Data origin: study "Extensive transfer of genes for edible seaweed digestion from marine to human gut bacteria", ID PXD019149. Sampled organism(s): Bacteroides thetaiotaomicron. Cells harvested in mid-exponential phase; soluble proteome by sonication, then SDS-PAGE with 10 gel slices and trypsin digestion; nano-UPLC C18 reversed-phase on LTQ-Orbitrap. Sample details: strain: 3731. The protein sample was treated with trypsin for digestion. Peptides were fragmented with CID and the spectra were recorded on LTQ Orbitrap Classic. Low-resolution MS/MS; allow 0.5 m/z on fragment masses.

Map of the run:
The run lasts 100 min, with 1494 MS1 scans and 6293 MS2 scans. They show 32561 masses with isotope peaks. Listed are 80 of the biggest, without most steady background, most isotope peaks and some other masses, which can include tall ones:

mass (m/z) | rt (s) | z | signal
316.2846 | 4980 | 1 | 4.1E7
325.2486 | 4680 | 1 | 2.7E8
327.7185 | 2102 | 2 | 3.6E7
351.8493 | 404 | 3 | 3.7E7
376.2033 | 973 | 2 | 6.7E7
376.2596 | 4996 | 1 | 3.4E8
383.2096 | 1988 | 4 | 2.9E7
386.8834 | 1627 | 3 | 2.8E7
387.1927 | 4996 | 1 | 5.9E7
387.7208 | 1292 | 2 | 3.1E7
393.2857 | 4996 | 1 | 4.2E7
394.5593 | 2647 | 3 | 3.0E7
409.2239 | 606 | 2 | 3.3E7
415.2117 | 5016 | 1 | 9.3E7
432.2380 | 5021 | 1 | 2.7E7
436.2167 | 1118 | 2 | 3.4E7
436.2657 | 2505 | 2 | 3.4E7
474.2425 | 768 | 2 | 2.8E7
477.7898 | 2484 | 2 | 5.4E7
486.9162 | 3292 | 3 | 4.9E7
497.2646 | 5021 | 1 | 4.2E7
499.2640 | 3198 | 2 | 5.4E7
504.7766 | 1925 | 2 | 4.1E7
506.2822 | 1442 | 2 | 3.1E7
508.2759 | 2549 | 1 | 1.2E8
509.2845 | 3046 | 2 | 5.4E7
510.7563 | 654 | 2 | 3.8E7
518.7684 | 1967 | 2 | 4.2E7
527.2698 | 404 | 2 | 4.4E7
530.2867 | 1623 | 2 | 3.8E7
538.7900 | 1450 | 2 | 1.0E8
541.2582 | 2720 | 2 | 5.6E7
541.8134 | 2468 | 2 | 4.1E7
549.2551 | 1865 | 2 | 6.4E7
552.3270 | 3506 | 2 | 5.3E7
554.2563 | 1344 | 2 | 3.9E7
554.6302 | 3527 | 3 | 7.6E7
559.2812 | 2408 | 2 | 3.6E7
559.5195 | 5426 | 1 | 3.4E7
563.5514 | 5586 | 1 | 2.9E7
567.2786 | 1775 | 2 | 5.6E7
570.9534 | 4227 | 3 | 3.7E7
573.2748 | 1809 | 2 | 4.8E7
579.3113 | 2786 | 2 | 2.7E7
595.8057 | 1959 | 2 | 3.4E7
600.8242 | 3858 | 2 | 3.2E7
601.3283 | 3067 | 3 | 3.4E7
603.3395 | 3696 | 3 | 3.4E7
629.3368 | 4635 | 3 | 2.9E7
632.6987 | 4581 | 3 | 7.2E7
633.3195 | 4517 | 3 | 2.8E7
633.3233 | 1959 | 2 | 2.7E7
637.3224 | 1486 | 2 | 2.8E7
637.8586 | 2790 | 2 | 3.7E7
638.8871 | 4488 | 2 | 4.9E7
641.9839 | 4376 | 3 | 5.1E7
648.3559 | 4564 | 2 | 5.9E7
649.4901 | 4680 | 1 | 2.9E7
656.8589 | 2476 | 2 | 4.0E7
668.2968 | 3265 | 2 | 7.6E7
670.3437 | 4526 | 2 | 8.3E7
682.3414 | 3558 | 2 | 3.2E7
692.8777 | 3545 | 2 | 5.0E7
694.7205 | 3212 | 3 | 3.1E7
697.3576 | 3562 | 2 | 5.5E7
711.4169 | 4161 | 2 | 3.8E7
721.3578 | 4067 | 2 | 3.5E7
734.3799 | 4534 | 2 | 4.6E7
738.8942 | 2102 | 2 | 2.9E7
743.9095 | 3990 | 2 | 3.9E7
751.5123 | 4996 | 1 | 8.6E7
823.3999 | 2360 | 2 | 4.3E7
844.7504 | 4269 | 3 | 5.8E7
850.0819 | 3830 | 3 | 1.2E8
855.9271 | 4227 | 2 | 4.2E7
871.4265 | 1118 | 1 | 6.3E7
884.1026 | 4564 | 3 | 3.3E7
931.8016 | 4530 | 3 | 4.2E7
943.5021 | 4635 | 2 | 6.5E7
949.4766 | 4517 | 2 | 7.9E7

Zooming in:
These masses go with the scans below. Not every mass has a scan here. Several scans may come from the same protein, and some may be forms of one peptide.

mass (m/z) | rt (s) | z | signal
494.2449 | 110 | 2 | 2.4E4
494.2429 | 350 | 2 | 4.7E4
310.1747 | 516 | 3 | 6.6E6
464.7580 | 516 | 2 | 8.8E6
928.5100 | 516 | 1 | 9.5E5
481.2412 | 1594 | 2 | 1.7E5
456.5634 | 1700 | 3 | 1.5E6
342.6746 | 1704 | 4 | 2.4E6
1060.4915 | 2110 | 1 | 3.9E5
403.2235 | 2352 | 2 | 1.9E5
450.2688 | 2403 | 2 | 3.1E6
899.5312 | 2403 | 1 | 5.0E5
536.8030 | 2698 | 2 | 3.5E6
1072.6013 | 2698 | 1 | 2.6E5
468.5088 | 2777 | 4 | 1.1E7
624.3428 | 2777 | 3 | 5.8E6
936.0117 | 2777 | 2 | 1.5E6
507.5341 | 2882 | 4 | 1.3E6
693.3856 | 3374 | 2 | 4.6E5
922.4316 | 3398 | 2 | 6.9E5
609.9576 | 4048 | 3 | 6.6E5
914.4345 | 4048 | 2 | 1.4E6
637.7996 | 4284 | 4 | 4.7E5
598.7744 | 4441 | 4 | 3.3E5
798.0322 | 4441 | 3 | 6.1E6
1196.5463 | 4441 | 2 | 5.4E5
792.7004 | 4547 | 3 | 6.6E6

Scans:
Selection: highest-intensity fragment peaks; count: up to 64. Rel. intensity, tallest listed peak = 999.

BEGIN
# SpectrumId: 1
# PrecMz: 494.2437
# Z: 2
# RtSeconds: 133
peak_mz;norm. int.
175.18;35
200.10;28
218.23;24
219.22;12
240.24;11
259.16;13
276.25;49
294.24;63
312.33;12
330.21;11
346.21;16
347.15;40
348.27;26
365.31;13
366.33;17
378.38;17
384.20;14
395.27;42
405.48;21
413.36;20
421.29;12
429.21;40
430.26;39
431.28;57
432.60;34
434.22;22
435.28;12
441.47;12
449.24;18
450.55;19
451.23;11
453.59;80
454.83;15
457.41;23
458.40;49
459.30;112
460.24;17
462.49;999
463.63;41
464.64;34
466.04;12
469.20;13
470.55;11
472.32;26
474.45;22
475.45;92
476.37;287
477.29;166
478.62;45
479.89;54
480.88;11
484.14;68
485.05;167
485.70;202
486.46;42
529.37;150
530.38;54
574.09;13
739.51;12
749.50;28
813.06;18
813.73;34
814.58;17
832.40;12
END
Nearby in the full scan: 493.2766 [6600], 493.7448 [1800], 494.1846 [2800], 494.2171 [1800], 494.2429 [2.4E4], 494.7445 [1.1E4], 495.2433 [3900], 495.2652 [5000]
Peptide call: RKEDM[+15.9949]HR
Reliability: 95%
Protein: Small ribosomal subunit protein uS7 (rpsG, Q8A473)
Ion assignments:
ion	m/z
y1+	175.18
y2-H2O+	294.24
y3+	459.30
y3+ isotope	460.24
p-H2O++	485.05
b4+	529.37
b4+ isotope	530.38

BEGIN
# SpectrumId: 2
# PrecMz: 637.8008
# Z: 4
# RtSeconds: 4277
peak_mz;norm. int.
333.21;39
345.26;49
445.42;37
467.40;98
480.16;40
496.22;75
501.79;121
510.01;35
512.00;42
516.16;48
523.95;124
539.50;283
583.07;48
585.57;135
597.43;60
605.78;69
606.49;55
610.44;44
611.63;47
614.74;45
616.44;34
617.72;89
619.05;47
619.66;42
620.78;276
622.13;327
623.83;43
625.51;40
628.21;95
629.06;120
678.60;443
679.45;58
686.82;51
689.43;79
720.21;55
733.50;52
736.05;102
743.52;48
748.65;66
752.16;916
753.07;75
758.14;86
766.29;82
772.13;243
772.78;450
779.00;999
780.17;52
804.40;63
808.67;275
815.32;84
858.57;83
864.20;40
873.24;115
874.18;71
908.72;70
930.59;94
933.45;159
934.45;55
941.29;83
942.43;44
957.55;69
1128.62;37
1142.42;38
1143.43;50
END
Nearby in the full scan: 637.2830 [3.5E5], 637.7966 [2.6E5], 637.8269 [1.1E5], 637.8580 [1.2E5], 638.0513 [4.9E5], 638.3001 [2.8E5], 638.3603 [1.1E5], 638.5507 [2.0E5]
Peptide call: SM[+15.9949]ADKLAAEIM[+15.9949]DAFNEQGGAYKR
Reliability: 99%
Protein: Small ribosomal subunit protein uS7 (rpsG, Q8A473)
Ion assignments:
ion	m/z
b9++	467.40
y13+++	501.79
b10++	523.95
y14+++	539.50
y10++	585.57
b11++	597.43
y11++	620.78
y12++	678.60
b7+	733.50
y13++	752.16
y21+++	772.13
b8+	804.40
y14++	808.67
y15++	873.24
b9+	933.45
b9+ isotope	934.45

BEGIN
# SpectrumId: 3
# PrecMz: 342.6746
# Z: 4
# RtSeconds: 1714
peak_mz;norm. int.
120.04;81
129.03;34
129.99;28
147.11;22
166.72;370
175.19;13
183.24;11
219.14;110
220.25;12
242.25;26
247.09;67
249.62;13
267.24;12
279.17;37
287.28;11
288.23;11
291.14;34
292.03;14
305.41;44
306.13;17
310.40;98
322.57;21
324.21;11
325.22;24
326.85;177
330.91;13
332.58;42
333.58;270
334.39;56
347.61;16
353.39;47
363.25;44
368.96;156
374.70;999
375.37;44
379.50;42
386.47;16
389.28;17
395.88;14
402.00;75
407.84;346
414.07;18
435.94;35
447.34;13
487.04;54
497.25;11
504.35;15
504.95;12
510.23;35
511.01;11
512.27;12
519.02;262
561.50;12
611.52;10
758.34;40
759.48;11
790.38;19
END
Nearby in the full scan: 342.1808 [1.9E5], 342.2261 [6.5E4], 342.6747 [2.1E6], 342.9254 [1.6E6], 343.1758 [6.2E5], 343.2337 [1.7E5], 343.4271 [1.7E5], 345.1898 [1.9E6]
Peptide call: FVNHLM[+15.9949]YDGKK
Reliability: 99%
Protein: Small ribosomal subunit protein uS7 (rpsG, Q8A473)
Ion assignments:
ion	m/z
imm. F	120.04
y1+	147.11
y3++	166.72
a2+	219.14
b2+	247.09
y9-NH3+++ or y9-H2O+++	368.96
y9+++	374.70
y10+++ or b10+++	407.84
y7++	435.94
b8++	519.02
b6+	758.34
b6+ isotope	759.48

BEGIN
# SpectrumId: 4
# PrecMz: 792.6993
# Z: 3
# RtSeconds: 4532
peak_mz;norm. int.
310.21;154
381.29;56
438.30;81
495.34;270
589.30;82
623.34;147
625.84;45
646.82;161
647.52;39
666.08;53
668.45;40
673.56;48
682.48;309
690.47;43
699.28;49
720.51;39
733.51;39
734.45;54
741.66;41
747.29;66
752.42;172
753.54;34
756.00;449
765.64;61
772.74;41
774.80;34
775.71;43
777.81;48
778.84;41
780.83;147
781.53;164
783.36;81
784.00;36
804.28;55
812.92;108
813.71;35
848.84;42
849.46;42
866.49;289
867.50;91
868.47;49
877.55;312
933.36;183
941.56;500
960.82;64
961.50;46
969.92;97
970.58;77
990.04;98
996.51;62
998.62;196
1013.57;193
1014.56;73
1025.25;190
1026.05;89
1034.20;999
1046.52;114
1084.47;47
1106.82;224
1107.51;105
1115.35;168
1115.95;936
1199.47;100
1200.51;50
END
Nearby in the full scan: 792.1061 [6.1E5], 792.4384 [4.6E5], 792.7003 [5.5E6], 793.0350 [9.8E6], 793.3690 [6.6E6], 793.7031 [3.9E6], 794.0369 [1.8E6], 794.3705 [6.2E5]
Relative to scan 2, this peptide measures about 172.10 Da lighter. Recurring here: scan 2's b7+ and b9+. Moved by the same mass, divided by the ion's charge: scan 2's y13++ to 666.08 (y12++ here).
Peptide call: SM[+15.9949]ADKLAAEIMDAFNEQGGAYK
Reliability: 98%
Protein: Small ribosomal subunit protein uS7 (rpsG, Q8A473)
Ion assignments:
ion	m/z
y2+	310.21
y3+	381.29
y4+	438.30
y5+	495.34
b11++	589.30
y6+	623.34
b12++	646.82
y12++	666.08
b13++	682.48
b7+	733.51
y7-H2O+	734.45
y7+	752.42
y7+ isotope	753.54
b14++	756.00
b15++	812.92
y8+	866.49
y8+ isotope	867.50
b16++	877.55
b9+	933.36
b17++	941.56
y9-NH3+	996.51
b19++	998.62
y9+	1013.57
y9+ isotope	1014.56
b20-H2O++	1025.25
b20++	1034.20
b10+	1046.52
y10+	1084.47
b21++	1115.95
y11+	1199.47
y11+ isotope	1200.51

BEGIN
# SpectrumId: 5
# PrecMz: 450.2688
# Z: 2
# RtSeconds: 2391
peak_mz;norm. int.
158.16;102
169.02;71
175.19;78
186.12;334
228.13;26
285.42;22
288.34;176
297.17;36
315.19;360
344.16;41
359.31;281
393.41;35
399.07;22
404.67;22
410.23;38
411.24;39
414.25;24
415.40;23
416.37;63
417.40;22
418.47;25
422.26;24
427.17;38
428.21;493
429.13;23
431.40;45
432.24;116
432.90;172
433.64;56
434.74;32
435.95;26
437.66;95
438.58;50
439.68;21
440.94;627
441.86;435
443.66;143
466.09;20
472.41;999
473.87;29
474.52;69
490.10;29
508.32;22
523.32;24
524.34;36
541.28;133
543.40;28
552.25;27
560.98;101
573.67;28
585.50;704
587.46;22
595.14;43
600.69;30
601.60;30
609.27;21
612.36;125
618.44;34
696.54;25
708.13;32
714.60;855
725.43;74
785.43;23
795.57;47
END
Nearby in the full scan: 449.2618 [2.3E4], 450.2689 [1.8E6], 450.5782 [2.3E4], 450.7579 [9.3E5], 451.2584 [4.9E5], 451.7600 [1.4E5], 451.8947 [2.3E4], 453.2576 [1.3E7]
Peptide call: NAEIIAIR
Reliability: 99%
Protein: Activator of Hsp90 ATPase homolog 1-like protein (BatF92_36470, A0A0P0FJ91)
Ion assignments:
ion	m/z
a2+ or y1-NH3+	158.16
b2-NH3+	169.02
y1+	175.19
b2+	186.12
y2+	288.34
b3-H2O+	297.17
b3+	315.19
y3+	359.31
b4-H2O+	410.23
b4-NH3+	411.24
b4+	428.21
b4+ isotope	429.13
p-H2O++	440.94
y4+	472.41
b5-H2O+	523.32
b5-NH3+	524.34
b5+	541.28
y5+	585.50
b6+	612.36
y6-H2O+	696.54
y6+	714.60
b7+	725.43

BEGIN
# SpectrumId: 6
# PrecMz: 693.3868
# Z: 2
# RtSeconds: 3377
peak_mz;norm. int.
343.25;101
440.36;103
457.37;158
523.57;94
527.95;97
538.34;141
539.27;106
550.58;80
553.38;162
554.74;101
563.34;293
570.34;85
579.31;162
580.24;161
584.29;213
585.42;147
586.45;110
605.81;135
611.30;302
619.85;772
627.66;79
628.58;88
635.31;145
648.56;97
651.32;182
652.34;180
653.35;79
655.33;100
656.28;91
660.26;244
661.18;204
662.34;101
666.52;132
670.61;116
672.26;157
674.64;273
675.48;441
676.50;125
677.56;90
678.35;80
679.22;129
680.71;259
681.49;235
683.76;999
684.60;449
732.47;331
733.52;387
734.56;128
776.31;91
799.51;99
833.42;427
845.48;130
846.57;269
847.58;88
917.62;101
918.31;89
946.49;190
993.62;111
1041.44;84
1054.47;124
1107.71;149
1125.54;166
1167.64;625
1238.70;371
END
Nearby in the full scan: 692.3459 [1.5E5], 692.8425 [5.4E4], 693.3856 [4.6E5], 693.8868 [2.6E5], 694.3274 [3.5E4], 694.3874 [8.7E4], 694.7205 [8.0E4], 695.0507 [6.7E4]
Peptide call: ILNVLGSDNKLAE
Reliability: 99%
Protein: Class II fructose-1,6-bisphosphate aldolase (fda, A0A0P0FIY7)
Ion assignments:
ion	m/z
b4+	440.36
b5+	553.38
b12++	619.85
y12-H2O++	627.66
y7+	776.31
y8+	833.42
y9+	946.49
b11+	1167.64
b12+	1238.70

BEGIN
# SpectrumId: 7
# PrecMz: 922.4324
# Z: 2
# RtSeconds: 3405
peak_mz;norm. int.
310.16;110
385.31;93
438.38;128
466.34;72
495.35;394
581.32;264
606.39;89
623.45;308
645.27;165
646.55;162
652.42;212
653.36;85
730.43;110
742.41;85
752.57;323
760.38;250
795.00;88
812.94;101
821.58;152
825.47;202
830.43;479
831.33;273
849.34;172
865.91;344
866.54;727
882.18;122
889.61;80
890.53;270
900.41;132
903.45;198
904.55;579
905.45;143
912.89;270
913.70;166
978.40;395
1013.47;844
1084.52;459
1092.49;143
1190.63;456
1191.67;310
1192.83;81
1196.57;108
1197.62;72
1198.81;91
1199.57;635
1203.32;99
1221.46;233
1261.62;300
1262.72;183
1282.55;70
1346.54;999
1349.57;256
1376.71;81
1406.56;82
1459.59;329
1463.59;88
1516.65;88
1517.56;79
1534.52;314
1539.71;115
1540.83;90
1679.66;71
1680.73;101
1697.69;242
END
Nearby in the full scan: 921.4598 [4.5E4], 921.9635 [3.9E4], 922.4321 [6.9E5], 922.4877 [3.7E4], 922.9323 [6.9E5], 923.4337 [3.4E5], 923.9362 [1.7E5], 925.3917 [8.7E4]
Against scan 4, this peptide measures about 532.23 Da lighter. The peaks in common include scan 4's y2+, y4+, y5+, y6+, y8+, y9+, y10+ and y11+.
Peptide call: LAAEIM[+15.9949]DAFNEQGGAYK
Reliability: 99%
Protein: Small ribosomal subunit protein uS7 (rpsG, Q8A473)
Ion assignments:
ion	m/z
y2+	310.16
b4+	385.31
y4+	438.38
y5+	495.35
y6+	623.45
b6+	645.27
y13++	730.43
b7-H2O+	742.41
b7+	760.38
y14++	795.00
y15++	830.43
y8-NH3+	849.34
y16++	865.91
y8+	866.54
b9+	978.40
y9+	1013.47
y10+	1084.52
b10+	1092.49
y11+	1199.57
b11+	1221.46
y12+	1346.54
b12+	1349.57
b13+	1406.56
y13+	1459.59
b14+	1463.59
b15-H2O+	1516.65
b15+	1534.52
b16-H2O+	1679.66
b16-NH3+	1680.73
b16+	1697.69

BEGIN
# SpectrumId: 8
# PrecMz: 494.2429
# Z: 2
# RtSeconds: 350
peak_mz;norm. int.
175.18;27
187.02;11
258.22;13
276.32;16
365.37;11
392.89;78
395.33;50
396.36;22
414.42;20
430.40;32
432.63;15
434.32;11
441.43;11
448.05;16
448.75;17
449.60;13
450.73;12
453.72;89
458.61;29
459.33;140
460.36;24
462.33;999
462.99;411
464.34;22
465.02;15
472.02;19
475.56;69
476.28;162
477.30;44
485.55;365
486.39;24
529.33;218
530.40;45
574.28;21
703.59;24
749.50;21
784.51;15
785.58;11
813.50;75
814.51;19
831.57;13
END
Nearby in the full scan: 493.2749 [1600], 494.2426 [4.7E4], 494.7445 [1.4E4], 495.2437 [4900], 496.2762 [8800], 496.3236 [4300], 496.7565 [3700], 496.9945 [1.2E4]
The same precursor as scan 1, but 4 min later. Shared peaks include scan 1's b4+, y1+ and y3+.
Peptide call: RKEDM[+15.9949]HR
Reliability: 99%
Protein: Small ribosomal subunit protein uS7 (rpsG, Q8A473)
Ion assignments:
ion	m/z
y1+	175.18
b3+	414.42
y3+	459.33
y3+ isotope	460.36
p-H2O++	485.55
b4+	529.33
b4+ isotope	530.40
y4+	574.28

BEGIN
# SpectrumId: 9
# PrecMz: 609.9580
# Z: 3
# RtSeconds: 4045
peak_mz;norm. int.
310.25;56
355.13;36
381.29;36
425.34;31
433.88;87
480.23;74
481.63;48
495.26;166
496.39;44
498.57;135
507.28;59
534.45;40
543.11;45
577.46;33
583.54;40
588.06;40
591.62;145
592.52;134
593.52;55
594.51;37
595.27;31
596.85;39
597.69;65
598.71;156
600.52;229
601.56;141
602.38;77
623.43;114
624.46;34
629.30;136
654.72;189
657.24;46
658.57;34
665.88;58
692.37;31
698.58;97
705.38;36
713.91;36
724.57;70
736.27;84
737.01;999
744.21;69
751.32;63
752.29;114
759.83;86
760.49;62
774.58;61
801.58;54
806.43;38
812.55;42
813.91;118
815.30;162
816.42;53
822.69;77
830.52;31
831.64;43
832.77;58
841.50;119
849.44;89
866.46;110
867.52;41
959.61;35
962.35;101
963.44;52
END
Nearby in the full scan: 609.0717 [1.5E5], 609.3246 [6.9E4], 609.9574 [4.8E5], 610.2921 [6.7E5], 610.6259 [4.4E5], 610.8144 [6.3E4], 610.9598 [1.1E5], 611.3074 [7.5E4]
Against scan 7, the neutral mass is about 16.00 Da lighter. The peaks in common include that scan's y2+, y5+, y6+ and y8+. Moved by the same mass: scan 7's b6+ to 629.30, b7+ to 744.21, b9+ to 962.35.
Peptide call: LAAEIMDAFNEQGGAYK
Reliability: 99%
Protein: Small ribosomal subunit protein uS7 (rpsG, Q8A473)
Ion assignments:
ion	m/z
y2+	310.25
y3+	381.29
y8++	433.88
b5-H2O+	480.23
y5+	495.26
y5+ isotope	496.39
y9++	507.28
y11++	600.52
y6+	623.43
y6+ isotope	624.46
b6+	629.30
y12++	665.88
b7+	744.21
y7+	752.29
b15++	759.83
b8+	815.30
b8+ isotope	816.42
b16++	841.50
y8+	866.46
y8+ isotope	867.52
b9+	962.35
b9+ isotope	963.44

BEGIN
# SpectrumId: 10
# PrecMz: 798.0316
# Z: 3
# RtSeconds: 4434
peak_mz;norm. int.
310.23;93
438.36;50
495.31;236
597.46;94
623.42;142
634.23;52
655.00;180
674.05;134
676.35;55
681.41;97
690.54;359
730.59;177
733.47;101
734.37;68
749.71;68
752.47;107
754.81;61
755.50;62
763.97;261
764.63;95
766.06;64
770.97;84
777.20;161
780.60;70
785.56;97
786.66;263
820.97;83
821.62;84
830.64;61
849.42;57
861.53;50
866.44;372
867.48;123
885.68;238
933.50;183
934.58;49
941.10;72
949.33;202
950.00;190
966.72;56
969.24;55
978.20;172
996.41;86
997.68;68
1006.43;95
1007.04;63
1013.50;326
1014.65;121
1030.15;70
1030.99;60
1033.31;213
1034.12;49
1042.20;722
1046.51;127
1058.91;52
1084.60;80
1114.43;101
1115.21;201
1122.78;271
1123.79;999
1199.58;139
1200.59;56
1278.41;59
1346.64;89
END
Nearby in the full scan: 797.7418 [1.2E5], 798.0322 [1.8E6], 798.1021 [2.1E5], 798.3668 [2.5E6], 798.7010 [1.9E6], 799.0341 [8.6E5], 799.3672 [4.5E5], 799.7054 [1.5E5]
Compared with scan 4, this peptide measures about 16.00 Da heavier. Recurring here: that scan's y4+, y5+, y6+, y7+, y8+, y9+, y10+ and y11+. Shifted by that mass, divided by the ion's charge: that scan's b11++ to 597.46, b12++ to 655.00, b13++ to 690.54, b14++ to 763.97, b15++ to 820.97.
Peptide call: SM[+15.9949]ADKLAAEIM[+15.9949]DAFNEQGGAYK
Reliability: 99%
Protein: Small ribosomal subunit protein uS7 (rpsG, Q8A473)
Ion assignments:
ion	m/z
y2+	310.23
y4+	438.36
y5+	495.31
b11++	597.46
y6+	623.42
b12++	655.00
y12++	674.05
b13-H2O++	681.41
b13++	690.54
y13++	730.59
b7+	733.47
y7+	752.47
b14++	763.97
b15++	820.97
y15++	830.64
y8-NH3+	849.42
y8+	866.44
y8+ isotope	867.48
b16++	885.68
b9+	933.50
b9+ isotope	934.58
b17++	949.33
y9-NH3+	996.41
b19++	1006.43
y9+	1013.50
y9+ isotope	1014.65
b20++	1042.20
b10+	1046.51
y10+	1084.60
b21++	1123.79
y11+	1199.58
y11+ isotope	1200.59
y12+	1346.64

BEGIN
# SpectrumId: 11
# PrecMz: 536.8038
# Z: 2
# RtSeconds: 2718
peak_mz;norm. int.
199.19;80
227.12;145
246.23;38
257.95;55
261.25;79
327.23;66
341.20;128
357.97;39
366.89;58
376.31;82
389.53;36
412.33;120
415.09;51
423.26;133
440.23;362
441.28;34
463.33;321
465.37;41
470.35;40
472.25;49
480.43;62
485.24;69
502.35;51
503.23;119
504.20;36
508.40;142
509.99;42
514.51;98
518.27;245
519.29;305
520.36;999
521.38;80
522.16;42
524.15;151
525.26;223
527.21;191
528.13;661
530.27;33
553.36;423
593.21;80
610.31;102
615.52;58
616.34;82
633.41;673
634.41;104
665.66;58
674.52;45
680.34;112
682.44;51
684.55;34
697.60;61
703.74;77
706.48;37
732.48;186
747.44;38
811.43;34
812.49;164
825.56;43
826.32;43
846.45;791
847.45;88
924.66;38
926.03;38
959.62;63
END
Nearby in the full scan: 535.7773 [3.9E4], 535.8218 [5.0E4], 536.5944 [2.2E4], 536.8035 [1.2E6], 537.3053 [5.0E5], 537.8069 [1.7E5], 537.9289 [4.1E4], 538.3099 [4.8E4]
Relative to scan 6, this peptide measures about 313.17 Da lighter. Recurring here: that scan's b4+ and b5+. Shifted by that mass: that scan's y7+ to 463.33 (y4+ here), y8+ to 520.36 (y5+ here), y9+ to 633.41 (y6+ here).
Peptide call: ILNVLGSDNK
Reliability: 99%
Protein: Class II fructose-1,6-bisphosphate aldolase (fda, A0A0P0FIY7)
Ion assignments:
ion	m/z
a2+	199.19
b2+	227.12
y2+	261.25
b3+	341.20
y7++	366.89
y3+	376.31
a4+	412.33
b4-NH3+	423.26
b4+	440.23
b4+ isotope	441.28
y4+	463.33
y9++	480.43
y5-H2O+	502.35
y5-NH3+	503.23
y5-NH3+ isotope	504.20
y5+	520.36
y5+ isotope	521.38
p-H2O++	528.13
b5+	553.36
b6+	610.31
y6-NH3+	616.34
y6+	633.41
y6+ isotope	634.41
b7-NH3+	680.34
b7+	697.60
y7+	732.48
b8+	812.49
y8+	846.45
y8+ isotope	847.45
y9+	959.62

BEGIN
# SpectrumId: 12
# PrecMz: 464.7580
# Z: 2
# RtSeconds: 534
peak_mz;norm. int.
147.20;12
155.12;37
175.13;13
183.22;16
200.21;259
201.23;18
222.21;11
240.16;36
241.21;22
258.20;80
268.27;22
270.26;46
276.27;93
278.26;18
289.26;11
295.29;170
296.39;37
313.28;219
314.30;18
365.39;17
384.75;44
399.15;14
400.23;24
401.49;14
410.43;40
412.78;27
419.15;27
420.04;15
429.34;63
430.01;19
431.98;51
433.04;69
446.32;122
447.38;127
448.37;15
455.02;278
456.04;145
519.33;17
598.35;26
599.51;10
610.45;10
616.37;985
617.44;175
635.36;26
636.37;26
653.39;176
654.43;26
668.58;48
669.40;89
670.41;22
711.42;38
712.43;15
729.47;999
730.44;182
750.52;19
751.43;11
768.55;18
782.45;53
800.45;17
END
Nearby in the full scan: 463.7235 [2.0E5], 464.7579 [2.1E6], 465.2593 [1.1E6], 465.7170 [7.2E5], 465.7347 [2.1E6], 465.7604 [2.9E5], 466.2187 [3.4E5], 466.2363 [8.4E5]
Peptide call: AKLPNEEK
Reliability: 99%
Protein: Small ribosomal subunit protein uS7 (rpsG, Q8A473)
Ion assignments:
ion	m/z
b2+	200.21
y2-H2O+	258.20
y2+	276.27
b3-H2O+	295.29
b3+	313.28
b4+	410.43
y7++	429.34
y5-H2O+	598.35
y5-H2O+ isotope	599.51
y5+	616.37
y5+ isotope	617.44
b6-H2O+	635.36
b6+	653.39
b6+ isotope	654.43
y6-H2O+	711.42
y6+	729.47
y6+ isotope	730.44
b7+	782.45

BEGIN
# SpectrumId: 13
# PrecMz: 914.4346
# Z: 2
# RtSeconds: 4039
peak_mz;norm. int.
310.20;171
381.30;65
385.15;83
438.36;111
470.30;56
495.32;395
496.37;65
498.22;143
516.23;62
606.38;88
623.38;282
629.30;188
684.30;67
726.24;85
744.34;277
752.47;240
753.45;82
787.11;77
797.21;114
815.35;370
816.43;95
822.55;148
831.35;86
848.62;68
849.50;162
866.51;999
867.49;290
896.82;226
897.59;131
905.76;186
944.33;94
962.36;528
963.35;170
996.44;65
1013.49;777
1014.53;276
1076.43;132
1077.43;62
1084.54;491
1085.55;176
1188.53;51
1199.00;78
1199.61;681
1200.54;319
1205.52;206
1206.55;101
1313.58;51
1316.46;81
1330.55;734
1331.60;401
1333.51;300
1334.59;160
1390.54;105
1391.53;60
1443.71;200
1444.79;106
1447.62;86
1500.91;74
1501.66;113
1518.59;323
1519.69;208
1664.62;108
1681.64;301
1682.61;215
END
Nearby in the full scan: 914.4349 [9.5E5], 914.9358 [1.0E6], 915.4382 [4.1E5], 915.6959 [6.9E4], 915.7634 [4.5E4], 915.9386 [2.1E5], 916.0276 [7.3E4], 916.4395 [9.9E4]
The same neutral mass as scan 9, in a different charge state and at about the same time. The peaks in common include scan 9's b8+, b9+, y2+, y3+, y5+, y6+, y7+ and y8+.
Peptide call: LAAEIMDAFNEQGGAYK
Reliability: 99%
Protein: Small ribosomal subunit protein uS7 (rpsG, Q8A473)
Ion assignments:
ion	m/z
y2+	310.20
y3+	381.30
b4+	385.15
y4+	438.36
a5+	470.30
y5+	495.32
y5+ isotope	496.37
b5+	498.22
y6-NH3+	606.38
y6+	623.38
b6+	629.30
b7-H2O+	726.24
b7+	744.34
y7+	752.47
y7+ isotope	753.45
y14++	787.11
b8+	815.35
b8+ isotope	816.43
y15++	822.55
y8+	866.51
y8+ isotope	867.49
p-H2O++	905.76
b9-H2O+	944.33
b9+	962.36
b9+ isotope	963.35
y9-NH3+	996.44
y9+	1013.49
y9+ isotope	1014.53
b10+	1076.43
b10+ isotope	1077.43
y10+	1084.54
y10+ isotope	1085.55
b11-NH3+	1188.53
y11+	1199.61
y11+ isotope	1200.54
b11+	1205.52
b11+ isotope	1206.55
y12-NH3+	1313.58
b12-NH3+	1316.46
y12+	1330.55
y12+ isotope	1331.60
b12+	1333.51
b12+ isotope	1334.59
b13+	1390.54
b13+ isotope	1391.53
y13+	1443.71
y13+ isotope	1444.79
b14+	1447.62
b15-H2O+	1500.91
b15-NH3+	1501.66
b15+	1518.59
b15+ isotope	1519.69
b16-NH3+	1664.62
b16+	1681.64
b16+ isotope	1682.61

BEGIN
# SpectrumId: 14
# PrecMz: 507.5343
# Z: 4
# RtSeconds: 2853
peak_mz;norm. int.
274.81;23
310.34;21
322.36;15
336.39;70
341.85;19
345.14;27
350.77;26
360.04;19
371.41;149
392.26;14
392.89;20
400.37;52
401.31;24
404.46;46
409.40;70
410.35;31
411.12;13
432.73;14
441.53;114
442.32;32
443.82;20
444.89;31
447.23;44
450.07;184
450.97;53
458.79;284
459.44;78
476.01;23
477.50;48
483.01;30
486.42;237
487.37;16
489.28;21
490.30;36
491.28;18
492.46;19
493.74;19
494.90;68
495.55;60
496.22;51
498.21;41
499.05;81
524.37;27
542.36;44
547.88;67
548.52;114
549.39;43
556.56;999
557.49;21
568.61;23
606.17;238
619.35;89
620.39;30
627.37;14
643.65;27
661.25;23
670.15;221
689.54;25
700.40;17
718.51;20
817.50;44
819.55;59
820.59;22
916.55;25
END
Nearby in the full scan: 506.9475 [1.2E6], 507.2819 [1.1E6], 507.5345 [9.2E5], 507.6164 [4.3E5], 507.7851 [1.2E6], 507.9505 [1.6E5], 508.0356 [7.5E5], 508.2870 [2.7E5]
Peptide call: RVGGATFQVPTEIRPDRK
Reliability: 99%
Protein: Small ribosomal subunit protein uS7 (rpsG, Q8A473)
Ion assignments:
ion	m/z
y9+++	371.41
b9++	458.79
b6+	542.36
y9++	556.56
y10++	606.17
y11++ or b13-H2O++	670.15
b8+	817.50
b9+	916.55

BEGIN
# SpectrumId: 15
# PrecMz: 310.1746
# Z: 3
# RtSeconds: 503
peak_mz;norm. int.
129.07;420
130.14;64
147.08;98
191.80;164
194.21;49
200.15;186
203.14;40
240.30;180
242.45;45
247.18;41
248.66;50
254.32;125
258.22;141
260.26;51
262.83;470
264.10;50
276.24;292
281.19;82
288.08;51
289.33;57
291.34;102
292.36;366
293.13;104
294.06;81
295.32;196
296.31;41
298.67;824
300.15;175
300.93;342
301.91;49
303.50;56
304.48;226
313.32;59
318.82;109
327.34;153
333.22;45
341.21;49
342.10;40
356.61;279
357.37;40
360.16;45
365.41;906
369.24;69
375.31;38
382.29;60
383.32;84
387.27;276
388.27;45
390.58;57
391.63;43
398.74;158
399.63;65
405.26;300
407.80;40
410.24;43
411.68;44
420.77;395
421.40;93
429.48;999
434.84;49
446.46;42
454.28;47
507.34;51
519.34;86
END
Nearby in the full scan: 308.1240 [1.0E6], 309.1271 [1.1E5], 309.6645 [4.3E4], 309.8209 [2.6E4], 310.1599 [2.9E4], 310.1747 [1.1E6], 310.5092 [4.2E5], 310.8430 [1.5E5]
Same neutral mass as scan 12, at another charge. The peaks in common include scan 12's b2+, b3+, b4+, y2+ and y7++.
Peptide call: AKLPNEEK
Reliability: 99%
Protein: Small ribosomal subunit protein uS7 (rpsG, Q8A473)
Ion assignments:
ion	m/z
y1-H2O+	129.07
y1+	147.08
b2+	200.15
y2-H2O+	258.22
b5++	262.83
y2+	276.24
b3-H2O+	295.32
p-H2O+++	304.48
b3+	313.32
b6++	327.34
y6++	365.41
y3-H2O+	387.27
y3+	405.26
b4+	410.24
y7++	429.48
y4+	519.34

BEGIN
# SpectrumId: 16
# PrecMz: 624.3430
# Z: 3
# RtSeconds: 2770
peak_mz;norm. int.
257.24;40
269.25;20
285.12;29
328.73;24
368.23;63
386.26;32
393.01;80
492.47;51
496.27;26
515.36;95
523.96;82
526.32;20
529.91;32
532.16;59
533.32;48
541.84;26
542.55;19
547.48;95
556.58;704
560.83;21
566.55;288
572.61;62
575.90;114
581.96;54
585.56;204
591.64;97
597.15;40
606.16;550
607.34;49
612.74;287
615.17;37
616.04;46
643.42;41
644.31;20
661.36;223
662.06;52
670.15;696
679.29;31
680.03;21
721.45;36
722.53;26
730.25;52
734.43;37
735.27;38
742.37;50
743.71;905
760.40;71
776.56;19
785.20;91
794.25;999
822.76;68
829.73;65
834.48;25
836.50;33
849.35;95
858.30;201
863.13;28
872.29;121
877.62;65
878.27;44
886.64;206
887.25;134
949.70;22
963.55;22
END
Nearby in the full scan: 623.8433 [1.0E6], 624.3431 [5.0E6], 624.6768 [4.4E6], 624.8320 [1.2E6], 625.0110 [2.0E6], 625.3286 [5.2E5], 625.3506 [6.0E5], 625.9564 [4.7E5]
Relative to scan 14, this peptide measures about 156.10 Da lighter. Recurring here: that scan's y9++ and y10++. Shifted by that mass: scan 14's b6+ to 386.26 (b5+ here), b8+ to 661.36 (b7+ here), b9+ to 760.40 (b8+ here).
Peptide call: VGGATFQVPTEIRPDRK
Reliability: 99%
Protein: Small ribosomal subunit protein uS7 (rpsG, Q8A473)
Ion assignments:
ion	m/z
b4+	285.12
b5-H2O+	368.23
b5+	386.26
y6++	393.01
y4+	515.36
y9-H2O++ or y14-H2O+++	547.48
y9++	556.58
b16+++	575.90
y16+++ or b12-H2O++	591.64
y10++	606.16
b7-H2O+	643.42
b7+	661.36
y11++	670.15
y12++	743.71
b8+	760.40
b15++ or y13-H2O++	785.20
y13++	794.25
y15++	858.30
b16++	863.13
y16++	886.64

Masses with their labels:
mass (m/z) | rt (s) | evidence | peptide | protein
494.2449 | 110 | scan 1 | RKEDM[+15.9949]HR | rpsG
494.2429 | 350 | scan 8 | RKEDM[+15.9949]HR | rpsG
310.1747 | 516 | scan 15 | AKLPNEEK | rpsG
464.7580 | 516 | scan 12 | AKLPNEEK | rpsG
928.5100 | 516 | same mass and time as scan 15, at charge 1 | AKLPNEEK | rpsG
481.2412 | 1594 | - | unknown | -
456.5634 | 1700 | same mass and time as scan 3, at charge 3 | FVNHLM[+15.9949]YDGKK | rpsG
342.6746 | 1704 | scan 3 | FVNHLM[+15.9949]YDGKK | rpsG
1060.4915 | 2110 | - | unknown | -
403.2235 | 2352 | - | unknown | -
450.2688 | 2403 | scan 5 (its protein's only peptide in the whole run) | NAEIIAIR | Activator of Hsp90 ATPase homolog 1-like protein (A0A0P0FJ91) (rests on one peptide)
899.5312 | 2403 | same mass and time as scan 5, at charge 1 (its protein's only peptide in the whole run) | NAEIIAIR | Activator of Hsp90 ATPase homolog 1-like protein (A0A0P0FJ91) (rests on one peptide)
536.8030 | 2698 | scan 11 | ILNVLGSDNK | fda
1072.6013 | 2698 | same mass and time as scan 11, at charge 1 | ILNVLGSDNK | fda
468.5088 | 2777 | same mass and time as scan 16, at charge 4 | VGGATFQVPTEIRPDRK | rpsG
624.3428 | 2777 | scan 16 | VGGATFQVPTEIRPDRK | rpsG
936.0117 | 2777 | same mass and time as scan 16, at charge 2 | VGGATFQVPTEIRPDRK | rpsG
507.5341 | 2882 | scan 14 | RVGGATFQVPTEIRPDRK | rpsG
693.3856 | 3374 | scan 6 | ILNVLGSDNKLAE | fda
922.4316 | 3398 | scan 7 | LAAEIM[+15.9949]DAFNEQGGAYK | rpsG
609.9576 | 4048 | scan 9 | LAAEIMDAFNEQGGAYK | rpsG
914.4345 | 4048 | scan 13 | LAAEIMDAFNEQGGAYK | rpsG
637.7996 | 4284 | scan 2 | SM[+15.9949]ADKLAAEIM[+15.9949]DAFNEQGGAYKR | rpsG
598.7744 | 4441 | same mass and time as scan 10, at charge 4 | SM[+15.9949]ADKLAAEIM[+15.9949]DAFNEQGGAYK | rpsG
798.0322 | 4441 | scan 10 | SM[+15.9949]ADKLAAEIM[+15.9949]DAFNEQGGAYK | rpsG
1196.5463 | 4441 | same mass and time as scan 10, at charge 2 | SM[+15.9949]ADKLAAEIM[+15.9949]DAFNEQGGAYK | rpsG
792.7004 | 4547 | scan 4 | SM[+15.9949]ADKLAAEIMDAFNEQGGAYK | rpsG

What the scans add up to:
- Scans 1, 2, 3, 4, 7, 8, 9, 10, 12, 13, 14, 15 and 16: 8 peptides of Small ribosomal subunit protein uS7 (rpsG, Q8A473). These scans cover residues 25-35, 51-58, 81-98 and 117-145 of its 158 residues.
- Scans 6 and 11: 2 peptides of Class II fructose-1,6-bisphosphate aldolase (fda, A0A0P0FIY7). These scans cover residues 322-334 of its 334 residues.